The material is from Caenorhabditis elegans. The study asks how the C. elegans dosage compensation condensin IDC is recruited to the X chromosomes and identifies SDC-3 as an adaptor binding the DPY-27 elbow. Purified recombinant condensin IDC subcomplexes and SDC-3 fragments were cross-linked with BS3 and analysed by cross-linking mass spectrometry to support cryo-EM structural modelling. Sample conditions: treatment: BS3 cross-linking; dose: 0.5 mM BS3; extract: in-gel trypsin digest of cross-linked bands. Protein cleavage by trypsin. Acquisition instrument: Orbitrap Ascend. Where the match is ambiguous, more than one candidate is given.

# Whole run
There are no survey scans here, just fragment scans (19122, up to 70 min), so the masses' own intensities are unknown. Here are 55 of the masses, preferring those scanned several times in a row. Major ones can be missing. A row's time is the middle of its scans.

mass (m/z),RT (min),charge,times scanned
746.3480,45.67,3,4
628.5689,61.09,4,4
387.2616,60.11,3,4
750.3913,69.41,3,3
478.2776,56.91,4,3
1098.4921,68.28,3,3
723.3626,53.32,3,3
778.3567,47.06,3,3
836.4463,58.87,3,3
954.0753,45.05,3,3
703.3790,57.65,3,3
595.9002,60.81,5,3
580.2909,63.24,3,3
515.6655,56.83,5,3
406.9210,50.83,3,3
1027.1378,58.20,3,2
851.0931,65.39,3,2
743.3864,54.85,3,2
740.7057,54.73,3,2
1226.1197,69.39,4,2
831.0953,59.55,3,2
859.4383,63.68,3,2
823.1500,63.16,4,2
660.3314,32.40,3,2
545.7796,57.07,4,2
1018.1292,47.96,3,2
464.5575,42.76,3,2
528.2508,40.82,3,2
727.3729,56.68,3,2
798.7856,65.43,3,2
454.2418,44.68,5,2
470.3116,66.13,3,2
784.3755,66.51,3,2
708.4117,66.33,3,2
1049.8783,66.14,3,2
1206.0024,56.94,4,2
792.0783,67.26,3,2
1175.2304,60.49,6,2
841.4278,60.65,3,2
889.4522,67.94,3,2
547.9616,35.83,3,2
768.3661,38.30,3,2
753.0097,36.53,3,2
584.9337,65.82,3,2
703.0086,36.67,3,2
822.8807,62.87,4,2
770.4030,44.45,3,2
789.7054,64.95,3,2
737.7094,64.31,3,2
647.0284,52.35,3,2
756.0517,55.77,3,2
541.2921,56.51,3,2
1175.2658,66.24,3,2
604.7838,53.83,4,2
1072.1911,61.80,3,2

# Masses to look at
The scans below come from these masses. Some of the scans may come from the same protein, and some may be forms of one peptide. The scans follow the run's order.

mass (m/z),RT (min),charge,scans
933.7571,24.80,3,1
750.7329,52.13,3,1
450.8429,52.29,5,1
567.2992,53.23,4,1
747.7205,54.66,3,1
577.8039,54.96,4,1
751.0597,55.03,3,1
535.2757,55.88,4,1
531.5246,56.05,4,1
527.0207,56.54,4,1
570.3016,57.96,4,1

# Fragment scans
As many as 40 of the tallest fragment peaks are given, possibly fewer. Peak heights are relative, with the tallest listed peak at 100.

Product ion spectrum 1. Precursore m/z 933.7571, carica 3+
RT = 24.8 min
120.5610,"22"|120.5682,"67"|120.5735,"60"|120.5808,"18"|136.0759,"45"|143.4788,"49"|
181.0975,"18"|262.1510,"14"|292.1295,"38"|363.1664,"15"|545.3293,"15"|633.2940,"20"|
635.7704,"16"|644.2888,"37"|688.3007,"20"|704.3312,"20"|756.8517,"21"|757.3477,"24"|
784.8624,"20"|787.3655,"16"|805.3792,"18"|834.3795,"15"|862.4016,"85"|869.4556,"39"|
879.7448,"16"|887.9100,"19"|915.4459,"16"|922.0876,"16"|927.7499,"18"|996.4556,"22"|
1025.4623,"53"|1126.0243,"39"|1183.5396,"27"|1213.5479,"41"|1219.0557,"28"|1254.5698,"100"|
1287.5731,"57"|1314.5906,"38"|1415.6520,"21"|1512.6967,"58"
Match: YQAADERPNNQPTTSTYGTANTENR
Assignment confidence: firm
Lower-ranked matches: none close
Fragment ions:
120.5610,"22" unassigned|120.5682,"67" unassigned|120.5735,"60" unassigned|120.5808,"18" unassigned|136.0759,"45" imm. Y|143.4788,"49" unassigned|
181.0975,"18" unassigned|262.1510,"14" unassigned|292.1295,"38" b2|363.1664,"15" b3|545.3293,"15" unassigned|633.2940,"20" y5|
635.7704,"16" b11-NH3^2|644.2888,"37" b11^2|688.3007,"20" unassigned|704.3312,"20" y6|756.8517,"21" y14^2|757.3477,"24" y14^2 13C|
784.8624,"20" b14-H2O^2|787.3655,"16" y7-H2O|805.3792,"18" y7|834.3795,"15" b7|862.4016,"85" y8|869.4556,"39" unassigned|
879.7448,"16" unassigned|887.9100,"19" b16^2|915.4459,"16" unassigned|922.0876,"16" unassigned|927.7499,"18" prec-H2O^3|996.4556,"22" unassigned|
1025.4623,"53" y9|1126.0243,"39" y20^2|1183.5396,"27" y21^2|1213.5479,"41" y11|1219.0557,"28" y22^2|1254.5698,"100" y23^2|
1287.5731,"57" b11|1314.5906,"38" y12|1415.6520,"21" y13|1512.6967,"58" y14

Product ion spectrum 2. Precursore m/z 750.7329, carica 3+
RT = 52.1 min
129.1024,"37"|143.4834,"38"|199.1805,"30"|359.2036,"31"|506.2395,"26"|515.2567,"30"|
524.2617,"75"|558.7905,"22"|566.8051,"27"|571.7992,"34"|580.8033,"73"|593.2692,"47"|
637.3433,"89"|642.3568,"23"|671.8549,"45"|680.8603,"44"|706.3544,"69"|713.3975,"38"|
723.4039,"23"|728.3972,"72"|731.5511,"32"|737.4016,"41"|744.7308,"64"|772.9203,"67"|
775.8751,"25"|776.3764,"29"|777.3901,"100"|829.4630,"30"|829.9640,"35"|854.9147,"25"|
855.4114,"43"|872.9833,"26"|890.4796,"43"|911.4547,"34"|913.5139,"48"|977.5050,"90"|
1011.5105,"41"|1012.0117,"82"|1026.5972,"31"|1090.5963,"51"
Match: KVHINGC[Carbamidomethyl]HTLLSLALSM[Oxidation]PSR
Assignment confidence: firm
Lower-ranked matches: none close
Fragment ions:
129.1024,"37" unassigned|143.4834,"38" unassigned|199.1805,"30" unassigned|359.2036,"31" y3|506.2395,"26" y4|515.2567,"30" b9-H2O^2|
524.2617,"75" b9^2|558.7905,"22" unassigned|566.8051,"27" unassigned|571.7992,"34" b10-H2O^2|580.8033,"73" b10^2|593.2692,"47" y5|
637.3433,"89" b11^2|642.3568,"23" y6-CH4SO|671.8549,"45" b12-H2O^2|680.8603,"44" b12^2|706.3544,"69" y6|713.3975,"38" y7-CH4SO|
723.4039,"23" unassigned|728.3972,"72" b13-H2O^2|731.5511,"32" unassigned|737.4016,"41" b13^2|744.7308,"64" prec-H2O^3|772.9203,"67" b14^2|
775.8751,"25" unassigned|776.3764,"29" unassigned|777.3901,"100" y7|829.4630,"30" b15^2|829.9640,"35" b15^2 13C|854.9147,"25" unassigned|
855.4114,"43" unassigned|872.9833,"26" b16^2|890.4796,"43" y8|911.4547,"34" unassigned|913.5139,"48" y9-CH4SO|977.5050,"90" y9|
1011.5105,"41" unassigned|1012.0117,"82" y18^2|1026.5972,"31" y10-CH4SO|1090.5963,"51" y10

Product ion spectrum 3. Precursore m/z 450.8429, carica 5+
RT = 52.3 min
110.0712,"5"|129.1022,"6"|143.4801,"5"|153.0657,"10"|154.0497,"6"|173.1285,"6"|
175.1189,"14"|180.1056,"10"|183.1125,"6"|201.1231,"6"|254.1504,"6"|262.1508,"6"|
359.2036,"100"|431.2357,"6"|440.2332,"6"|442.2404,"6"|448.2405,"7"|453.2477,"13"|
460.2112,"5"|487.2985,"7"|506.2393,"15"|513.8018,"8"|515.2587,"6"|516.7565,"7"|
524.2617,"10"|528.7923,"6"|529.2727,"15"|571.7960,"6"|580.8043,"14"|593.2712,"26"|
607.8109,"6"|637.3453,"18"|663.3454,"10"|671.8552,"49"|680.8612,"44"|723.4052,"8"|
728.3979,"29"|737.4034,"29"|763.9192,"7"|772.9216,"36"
The same neutral mass as scan 2, at another charge and at about the same time. Recurring here: that scan's b10^2, b11^2, b12^2, b13^2, b14^2, y3, y4 and y5.
Match: KVHINGC[Carbamidomethyl]HTLLSLALSM[Oxidation]PSR
Assignment confidence: firm
Lower-ranked matches: none close
Fragment ions:
110.0712,"5" imm. H|129.1022,"6" unassigned|143.4801,"5" unassigned|153.0657,"10" unassigned|154.0497,"6" unassigned|173.1285,"6" int LS-CO|
175.1189,"14" y1|180.1056,"10" y3^2|183.1125,"6" int LS-H2O|201.1231,"6" int LS|254.1504,"6" unassigned|262.1508,"6" y2|
359.2036,"100" y3|431.2357,"6" unassigned|440.2332,"6" unassigned|442.2404,"6" y4-CH4SO|448.2405,"7" unassigned|453.2477,"13" unassigned|
460.2112,"5" unassigned|487.2985,"7" unassigned|506.2393,"15" y4|513.8018,"8" unassigned|515.2587,"6" b9-H2O^2|516.7565,"7" unassigned|
524.2617,"10" b9^2|528.7923,"6" unassigned|529.2727,"15" y5-CH4SO|571.7960,"6" b10-H2O^2|580.8043,"14" b10^2|593.2712,"26" y5|
607.8109,"6" unassigned|637.3453,"18" b11^2|663.3454,"10" unassigned|671.8552,"49" b12-H2O^2|680.8612,"44" b12^2|723.4052,"8" unassigned|
728.3979,"29" b13-H2O^2|737.4034,"29" b13^2|763.9192,"7" b14-H2O^2|772.9216,"36" b14^2

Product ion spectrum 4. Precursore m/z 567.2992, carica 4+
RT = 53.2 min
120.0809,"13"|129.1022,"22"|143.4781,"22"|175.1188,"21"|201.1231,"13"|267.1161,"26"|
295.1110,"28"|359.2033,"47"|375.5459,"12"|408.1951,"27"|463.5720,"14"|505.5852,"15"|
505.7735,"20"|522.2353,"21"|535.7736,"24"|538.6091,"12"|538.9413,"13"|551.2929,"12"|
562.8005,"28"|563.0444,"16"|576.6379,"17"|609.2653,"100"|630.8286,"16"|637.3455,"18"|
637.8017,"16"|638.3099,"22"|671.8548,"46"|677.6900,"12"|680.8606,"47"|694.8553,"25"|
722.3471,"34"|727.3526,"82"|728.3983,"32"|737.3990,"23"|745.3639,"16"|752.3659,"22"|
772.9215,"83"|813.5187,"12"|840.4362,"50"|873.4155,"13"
Match: KVHINGC[Carbamidomethyl]HTLLSLALSM[Dioxidation]PSR
Assignment confidence: tentative
Lower-ranked matches: none close
Fragment ions:
120.0809,"13" unassigned|129.1022,"22" unassigned|143.4781,"22" unassigned|175.1188,"21" y1|201.1231,"13" int LS|267.1161,"26" unassigned|
295.1110,"28" unassigned|359.2033,"47" y3|375.5459,"12" unassigned|408.1951,"27" unassigned|463.5720,"14" unassigned|505.5852,"15" unassigned|
505.7735,"20" unassigned|522.2353,"21" y4|535.7736,"24" unassigned|538.6091,"12" unassigned|538.9413,"13" unassigned|551.2929,"12" unassigned|
562.8005,"28" prec-H2O^4|563.0444,"16" prec-NH3^4|576.6379,"17" unassigned|609.2653,"100" y5|630.8286,"16" unassigned|637.3455,"18" b11^2|
637.8017,"16" unassigned|638.3099,"22" unassigned|671.8548,"46" b12-H2O^2|677.6900,"12" unassigned|680.8606,"47" b12^2|694.8553,"25" unassigned|
722.3471,"34" y6|727.3526,"82" unassigned|728.3983,"32" b13-H2O^2|737.3990,"23" b13^2|745.3639,"16" unassigned|752.3659,"22" unassigned|
772.9215,"83" b14^2|813.5187,"12" unassigned|840.4362,"50" unassigned|873.4155,"13" unassigned

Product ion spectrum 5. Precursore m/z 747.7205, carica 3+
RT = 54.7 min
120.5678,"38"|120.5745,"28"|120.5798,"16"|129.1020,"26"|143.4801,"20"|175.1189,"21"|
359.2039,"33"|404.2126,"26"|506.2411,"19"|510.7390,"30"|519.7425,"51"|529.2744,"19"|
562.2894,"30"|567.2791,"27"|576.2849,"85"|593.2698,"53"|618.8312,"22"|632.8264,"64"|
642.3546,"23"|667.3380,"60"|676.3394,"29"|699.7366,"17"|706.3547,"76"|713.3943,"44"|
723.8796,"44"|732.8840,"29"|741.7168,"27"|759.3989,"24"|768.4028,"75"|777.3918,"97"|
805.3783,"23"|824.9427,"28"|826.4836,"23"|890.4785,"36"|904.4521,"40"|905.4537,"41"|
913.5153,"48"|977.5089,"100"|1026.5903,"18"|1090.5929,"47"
Compared with scan 2, this peptide measures about 9.04 Da lighter. Shared peaks include that scan's y3, y4, y5, y6, y7, y8, y9 and y10. Shifted by that mass, divided by the ion's charge: scan 2's b9^2 to 519.7425, b10^2 to 576.2849, b11^2 to 632.8264, b12^2 to 676.3394, b13^2 to 732.8840.
Match: KVHINGC[Trioxidation]HTLLSLALSM[Oxidation]PSR
Assignment confidence: fair
Lower-ranked matches: none close
Fragment ions:
120.5678,"38" unassigned|120.5745,"28" unassigned|120.5798,"16" unassigned|129.1020,"26" unassigned|143.4801,"20" unassigned|175.1189,"21" y1|
359.2039,"33" y3|404.2126,"26" unassigned|506.2411,"19" y4|510.7390,"30" b9-H2O^2|519.7425,"51" b9^2|529.2744,"19" y5-CH4SO|
562.2894,"30" unassigned|567.2791,"27" b10-H2O^2|576.2849,"85" b10^2|593.2698,"53" y5|618.8312,"22" unassigned|632.8264,"64" b11^2|
642.3546,"23" y6-CH4SO|667.3380,"60" b12-H2O^2|676.3394,"29" b12^2|699.7366,"17" unassigned|706.3547,"76" y6|713.3943,"44" y7-CH4SO|
723.8796,"44" b13-H2O^2|732.8840,"29" b13^2|741.7168,"27" prec-H2O^3|759.3989,"24" b14-H2O^2|768.4028,"75" b14^2|777.3918,"97" y7|
805.3783,"23" unassigned|824.9427,"28" b15^2|826.4836,"23" unassigned|890.4785,"36" y8|904.4521,"40" unassigned|905.4537,"41" unassigned|
913.5153,"48" y9-CH4SO|977.5089,"100" y9|1026.5903,"18" y10-CH4SO|1090.5929,"47" y10

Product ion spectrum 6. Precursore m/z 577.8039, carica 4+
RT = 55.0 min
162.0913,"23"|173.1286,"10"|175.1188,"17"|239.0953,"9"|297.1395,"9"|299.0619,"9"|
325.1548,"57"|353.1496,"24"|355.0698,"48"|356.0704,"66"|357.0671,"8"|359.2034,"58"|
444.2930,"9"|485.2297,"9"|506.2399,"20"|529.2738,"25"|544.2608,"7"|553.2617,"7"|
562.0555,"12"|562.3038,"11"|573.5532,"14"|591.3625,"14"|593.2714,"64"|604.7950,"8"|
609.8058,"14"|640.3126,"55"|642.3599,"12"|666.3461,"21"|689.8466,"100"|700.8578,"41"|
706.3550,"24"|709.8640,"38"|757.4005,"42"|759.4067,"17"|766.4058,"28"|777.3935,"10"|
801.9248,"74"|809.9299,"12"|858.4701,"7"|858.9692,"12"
Compared with scan 3, this peptide measures about 58.01 Da heavier. Shared peaks include that scan's y1, y3, y4 and y5. Moved by the same mass, divided by the ion's charge: that scan's b9^2 to 553.2617, b10^2 to 609.8058, b11^2 to 666.3461, b12^2 to 709.8640, b13^2 to 766.4058.
Match: K[Carboxymethyl]VHINGC[Carbamidomethyl]HTLLSLALSM[Oxidation]PSR
Assignment confidence: fair
Lower-ranked matches: none close
Fragment ions:
162.0913,"23" unassigned|173.1286,"10" unassigned|175.1188,"17" y1|239.0953,"9" unassigned|297.1395,"9" y5^2|299.0619,"9" unassigned|
325.1548,"57" unassigned|353.1496,"24" unassigned|355.0698,"48" unassigned|356.0704,"66" unassigned|357.0671,"8" unassigned|359.2034,"58" y3|
444.2930,"9" unassigned|485.2297,"9" unassigned|506.2399,"20" y4|529.2738,"25" y5-CH4SO|544.2608,"7" b9-H2O^2|553.2617,"7" b9^2|
562.0555,"12" unassigned|562.3038,"11" unassigned|573.5532,"14" unassigned|591.3625,"14" unassigned|593.2714,"64" y5|604.7950,"8" unassigned|
609.8058,"14" b10^2|640.3126,"55" unassigned|642.3599,"12" y6-CH4SO|666.3461,"21" b11^2|689.8466,"100" unassigned|700.8578,"41" b12-H2O^2|
706.3550,"24" y6|709.8640,"38" b12^2|757.4005,"42" b13-H2O^2|759.4067,"17" unassigned|766.4058,"28" b13^2|777.3935,"10" y7|
801.9248,"74" b14^2|809.9299,"12" unassigned|858.4701,"7" b15^2|858.9692,"12" b15^2 13C

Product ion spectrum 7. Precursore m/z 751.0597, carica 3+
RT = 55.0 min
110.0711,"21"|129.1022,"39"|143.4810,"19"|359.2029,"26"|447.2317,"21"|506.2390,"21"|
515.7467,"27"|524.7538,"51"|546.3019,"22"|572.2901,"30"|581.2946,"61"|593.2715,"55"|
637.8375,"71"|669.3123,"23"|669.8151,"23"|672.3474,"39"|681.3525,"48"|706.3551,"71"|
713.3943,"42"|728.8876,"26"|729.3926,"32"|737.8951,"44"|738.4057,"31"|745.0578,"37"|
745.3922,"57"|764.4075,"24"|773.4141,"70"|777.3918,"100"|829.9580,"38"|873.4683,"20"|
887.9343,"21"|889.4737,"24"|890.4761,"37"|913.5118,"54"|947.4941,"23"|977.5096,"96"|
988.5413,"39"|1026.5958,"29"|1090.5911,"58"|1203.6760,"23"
Relative to scan 3, this peptide measures about 0.98 Da heavier. Recurring here: that scan's y3, y4 and y5. Shifted by that mass, divided by the ion's charge: scan 3's b9^2 to 524.7538, b10^2 to 581.2946, b11^2 to 637.8375, b12^2 to 681.3525, b13^2 to 737.8951.
Match: KVHIN[Deamidated]GC[Carbamidomethyl]HTLLSLALSM[Oxidation]PSR
Assignment confidence: fair
Lower-ranked matches: none close
Fragment ions:
110.0711,"21" imm. H|129.1022,"39" unassigned|143.4810,"19" unassigned|359.2029,"26" y3|447.2317,"21" unassigned|506.2390,"21" y4|
515.7467,"27" b9-H2O^2|524.7538,"51" b9^2|546.3019,"22" unassigned|572.2901,"30" b10-H2O^2|581.2946,"61" b10^2|593.2715,"55" y5|
637.8375,"71" b11^2|669.3123,"23" unassigned|669.8151,"23" unassigned|672.3474,"39" b12-H2O^2|681.3525,"48" b12^2|706.3551,"71" y6|
713.3943,"42" y7-CH4SO|728.8876,"26" b13-H2O^2|729.3926,"32" b13-H2O^2 13C|737.8951,"44" b13^2|738.4057,"31" unassigned|745.0578,"37" prec-H2O^3|
745.3922,"57" prec-NH3^3|764.4075,"24" b14-H2O^2|773.4141,"70" b14^2|777.3918,"100" y7|829.9580,"38" b15^2|873.4683,"20" b16^2|
887.9343,"21" unassigned|889.4737,"24" unassigned|890.4761,"37" y8|913.5118,"54" y9-CH4SO|947.4941,"23" unassigned|977.5096,"96" y9|
988.5413,"39" unassigned|1026.5958,"29" y10-CH4SO|1090.5911,"58" y10|1203.6760,"23" y11

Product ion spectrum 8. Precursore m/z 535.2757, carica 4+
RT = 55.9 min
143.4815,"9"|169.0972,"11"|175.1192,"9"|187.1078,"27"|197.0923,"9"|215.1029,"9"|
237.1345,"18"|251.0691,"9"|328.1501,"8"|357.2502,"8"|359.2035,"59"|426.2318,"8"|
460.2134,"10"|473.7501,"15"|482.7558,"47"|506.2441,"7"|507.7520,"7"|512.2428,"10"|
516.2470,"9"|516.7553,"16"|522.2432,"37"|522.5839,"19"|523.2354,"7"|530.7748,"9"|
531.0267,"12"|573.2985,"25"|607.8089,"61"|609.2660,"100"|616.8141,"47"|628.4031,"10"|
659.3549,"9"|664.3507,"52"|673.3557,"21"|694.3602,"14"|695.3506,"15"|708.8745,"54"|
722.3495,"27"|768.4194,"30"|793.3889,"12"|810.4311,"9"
Match: VHINGC[Carbamidomethyl]HTLLSLALSM[Dioxidation]PSR
Assignment confidence: good
Lower-ranked matches: none close
Fragment ions:
143.4815,"9" unassigned|169.0972,"11" unassigned|175.1192,"9" y1|187.1078,"27" unassigned|197.0923,"9" unassigned|215.1029,"9" unassigned|
237.1345,"18" b2|251.0691,"9" int SM[Dioxidation]|328.1501,"8" unassigned|357.2502,"8" unassigned|359.2035,"59" y3|426.2318,"8" unassigned|
460.2134,"10" b8^2|473.7501,"15" unassigned|482.7558,"47" unassigned|506.2441,"7" unassigned|507.7520,"7" b9-H2O^2|512.2428,"10" unassigned|
516.2470,"9" unassigned|516.7553,"16" b9^2|522.2432,"37" unassigned|522.5839,"19" unassigned|523.2354,"7" unassigned|530.7748,"9" prec-H2O^4|
531.0267,"12" prec-H2O^4 13C|573.2985,"25" b10^2|607.8089,"61" b11-H2O^2|609.2660,"100" y5|616.8141,"47" b11^2|628.4031,"10" unassigned|
659.3549,"9" unassigned|664.3507,"52" b12-H2O^2|673.3557,"21" b12^2|694.3602,"14" unassigned|695.3506,"15" unassigned|708.8745,"54" b13^2|
722.3495,"27" y6|768.4194,"30" unassigned|793.3889,"12" y7|810.4311,"9" unassigned

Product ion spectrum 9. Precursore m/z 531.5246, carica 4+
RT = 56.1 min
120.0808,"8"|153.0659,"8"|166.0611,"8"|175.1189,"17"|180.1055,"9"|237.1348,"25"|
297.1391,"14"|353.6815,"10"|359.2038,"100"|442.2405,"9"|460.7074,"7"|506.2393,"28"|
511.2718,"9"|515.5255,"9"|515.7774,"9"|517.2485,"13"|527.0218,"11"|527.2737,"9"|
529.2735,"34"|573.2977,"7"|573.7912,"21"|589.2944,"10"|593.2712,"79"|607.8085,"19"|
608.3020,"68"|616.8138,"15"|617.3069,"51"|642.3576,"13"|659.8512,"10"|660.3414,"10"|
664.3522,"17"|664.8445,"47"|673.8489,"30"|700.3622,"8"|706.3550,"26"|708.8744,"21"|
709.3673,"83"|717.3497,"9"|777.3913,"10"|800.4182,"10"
Against scan 2, the neutral mass is about 127.11 Da lighter. Recurring here: that scan's y3, y4, y5, y6 and y7. Moved by the same mass, divided by the ion's charge: scan 2's b9^2 to 460.7074 (b8^2 here), b10^2 to 517.2485 (b9^2 here), b11^2 to 573.7912 (b10^2 here), b12^2 to 617.3069 (b11^2 here), b13^2 to 673.8489 (b12^2 here).
Match: VHIN[Deamidated]GC[Carbamidomethyl]HTLLSLALSM[Oxidation]PSR
Assignment confidence: good
Lower-ranked matches: none close
Fragment ions:
120.0808,"8" unassigned|153.0659,"8" unassigned|166.0611,"8" unassigned|175.1189,"17" y1|180.1055,"9" y3^2|237.1348,"25" b2|
297.1391,"14" y5^2|353.6815,"10" y6^2|359.2038,"100" y3|442.2405,"9" y4-CH4SO|460.7074,"7" b8^2|506.2393,"28" y4|
511.2718,"9" unassigned|515.5255,"9" prec-CH4SO^4|515.7774,"9" prec-CH4SO^4 13C|517.2485,"13" b9^2|527.0218,"11" prec-H2O^4|527.2737,"9" prec-H2O^4 13C|
529.2735,"34" y5-CH4SO|573.2977,"7" unassigned|573.7912,"21" b10^2|589.2944,"10" unassigned|593.2712,"79" y5|607.8085,"19" unassigned|
608.3020,"68" b11-H2O^2|616.8138,"15" unassigned|617.3069,"51" b11^2|642.3576,"13" y6-CH4SO|659.8512,"10" unassigned|660.3414,"10" unassigned|
664.3522,"17" unassigned|664.8445,"47" b12-H2O^2|673.8489,"30" b12^2|700.3622,"8" b13-H2O^2|706.3550,"26" y6|708.8744,"21" unassigned|
709.3673,"83" b13^2|717.3497,"9" unassigned|777.3913,"10" y7|800.4182,"10" b15-H2O^2

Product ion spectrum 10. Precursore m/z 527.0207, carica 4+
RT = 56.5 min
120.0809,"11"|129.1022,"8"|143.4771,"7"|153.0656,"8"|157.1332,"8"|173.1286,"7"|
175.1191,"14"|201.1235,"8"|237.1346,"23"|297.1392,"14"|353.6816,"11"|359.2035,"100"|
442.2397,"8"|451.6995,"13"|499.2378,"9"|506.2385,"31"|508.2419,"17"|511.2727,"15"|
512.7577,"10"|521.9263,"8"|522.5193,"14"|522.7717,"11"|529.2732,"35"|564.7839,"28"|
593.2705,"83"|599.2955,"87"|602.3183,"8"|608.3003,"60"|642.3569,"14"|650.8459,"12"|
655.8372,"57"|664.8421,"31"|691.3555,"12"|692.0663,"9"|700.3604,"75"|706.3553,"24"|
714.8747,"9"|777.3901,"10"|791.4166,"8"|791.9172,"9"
Compared with scan 9, this peptide measures about 18.02 Da lighter. Recurring here: that scan's y1, y3, y4, y5, y5^2, y6, y6^2 and y7. Shifted by that mass, divided by the ion's charge: scan 9's b8^2 to 451.6995, b9^2 to 508.2419, b10^2 to 564.7839, b11^2 to 608.3003, b12^2 to 664.8421.
Match: VHIN[Ammonia-loss]GC[Carbamidomethyl]HTLLSLALSM[Oxidation]PSR
Assignment confidence: fair
Lower-ranked matches: none close
Fragment ions:
120.0809,"11" unassigned|129.1022,"8" unassigned|143.4771,"7" unassigned|153.0656,"8" unassigned|157.1332,"8" unassigned|173.1286,"7" int LS-CO|
175.1191,"14" y1|201.1235,"8" int LS|237.1346,"23" b2|297.1392,"14" y5^2|353.6816,"11" y6^2|359.2035,"100" y3|
442.2397,"8" y4-CH4SO|451.6995,"13" b8^2|499.2378,"9" b9-H2O^2|506.2385,"31" y4|508.2419,"17" b9^2|511.2727,"15" unassigned|
512.7577,"10" unassigned|521.9263,"8" unassigned|522.5193,"14" prec-H2O^4|522.7717,"11" prec-H2O^4 13C|529.2732,"35" y5-CH4SO|564.7839,"28" b10^2|
593.2705,"83" y5|599.2955,"87" b11-H2O^2|602.3183,"8" unassigned|608.3003,"60" b11^2|642.3569,"14" y6-CH4SO|650.8459,"12" unassigned|
655.8372,"57" b12-H2O^2|664.8421,"31" b12^2|691.3555,"12" b13-H2O^2|692.0663,"9" unassigned|700.3604,"75" b13^2|706.3553,"24" y6|
714.8747,"9" unassigned|777.3901,"10" y7|791.4166,"8" b15-H2O^2|791.9172,"9" b15-H2O^2 13C

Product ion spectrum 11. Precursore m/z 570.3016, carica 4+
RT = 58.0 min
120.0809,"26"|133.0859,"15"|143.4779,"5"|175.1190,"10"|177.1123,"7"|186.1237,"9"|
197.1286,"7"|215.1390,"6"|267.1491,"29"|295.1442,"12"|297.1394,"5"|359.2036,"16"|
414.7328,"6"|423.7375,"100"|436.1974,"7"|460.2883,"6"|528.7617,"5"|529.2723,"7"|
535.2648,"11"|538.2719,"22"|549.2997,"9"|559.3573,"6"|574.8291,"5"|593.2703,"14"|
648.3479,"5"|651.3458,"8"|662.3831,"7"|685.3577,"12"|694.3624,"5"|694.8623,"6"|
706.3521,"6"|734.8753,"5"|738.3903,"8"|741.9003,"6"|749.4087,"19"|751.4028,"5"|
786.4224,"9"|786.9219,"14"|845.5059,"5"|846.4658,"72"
Match: K[Formyl]VHINGC[Carbamidomethyl]HTLLSLALSM[Oxidation]PSR
Assignment confidence: speculative
Lower-ranked matches: KVHINGC[Carbamidomethyl]HT[Formyl]LLSLALSM[Oxidation]PSR - speculative
Fragment ions, assuming the first:
120.0809,"26" unassigned|133.0859,"15" unassigned|143.4779,"5" unassigned|175.1190,"10" y1|177.1123,"7" unassigned|186.1237,"9" unassigned|
197.1286,"7" unassigned|215.1390,"6" unassigned|267.1491,"29" unassigned|295.1442,"12" unassigned|297.1394,"5" y5^2|359.2036,"16" y3|
414.7328,"6" unassigned|423.7375,"100" unassigned|436.1974,"7" unassigned|460.2883,"6" unassigned|528.7617,"5" unassigned|529.2723,"7" y5-CH4SO|
535.2648,"11" unassigned|538.2719,"22" unassigned|549.2997,"9" unassigned|559.3573,"6" unassigned|574.8291,"5" unassigned|593.2703,"14" y5|
648.3479,"5" unassigned|651.3458,"8" b11^2|662.3831,"7" unassigned|685.3577,"12" unassigned|694.3624,"5" unassigned|694.8623,"6" b12^2|
706.3521,"6" y6|734.8753,"5" unassigned|738.3903,"8" unassigned|741.9003,"6" unassigned|749.4087,"19" unassigned|751.4028,"5" b13^2|
786.4224,"9" unassigned|786.9219,"14" b14^2|845.5059,"5" unassigned|846.4658,"72" unassigned

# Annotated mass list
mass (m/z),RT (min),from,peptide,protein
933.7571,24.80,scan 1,YQAADERPNNQPTTSTYGTANTENR,dpy-26
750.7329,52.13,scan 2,KVHINGC[Carbamidomethyl]HTLLSLALSM[Oxidation]PSR,dpy-26
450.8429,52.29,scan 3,KVHINGC[Carbamidomethyl]HTLLSLALSM[Oxidation]PSR,dpy-26
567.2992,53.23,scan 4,KVHINGC[Carbamidomethyl]HTLLSLALSM[Dioxidation]PSR (only a guess),"dpy-26, if the peptide is right"
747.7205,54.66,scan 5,KVHINGC[Trioxidation]HTLLSLALSM[Oxidation]PSR (uncertain),"dpy-26, if the peptide is right"
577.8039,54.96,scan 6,K[Carboxymethyl]VHINGC[Carbamidomethyl]HTLLSLALSM[Oxidation]PSR (uncertain),"dpy-26, if the peptide is right"
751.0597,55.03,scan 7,KVHIN[Deamidated]GC[Carbamidomethyl]HTLLSLALSM[Oxidation]PSR (uncertain),"dpy-26, if the peptide is right"
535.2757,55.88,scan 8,VHINGC[Carbamidomethyl]HTLLSLALSM[Dioxidation]PSR,dpy-26
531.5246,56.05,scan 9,VHIN[Deamidated]GC[Carbamidomethyl]HTLLSLALSM[Oxidation]PSR,dpy-26
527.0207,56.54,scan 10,VHIN[Ammonia-loss]GC[Carbamidomethyl]HTLLSLALSM[Oxidation]PSR (uncertain),"dpy-26, if the peptide is right"
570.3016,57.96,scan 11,K[Formyl]VHINGC[Carbamidomethyl]HTLLSLALSM[Oxidation]PSR (only a guess),"dpy-26, if the peptide is right"

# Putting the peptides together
- Scans 1, 2, 3, 8 and 9: 3 peptides of Condensin complex subunit dpy-26 (dpy-26, G5EGE9). These scans cover residues 1098-1142 of its 1263 residues. Scans 4, 5, 6, 7, 10 and 11 may belong here too.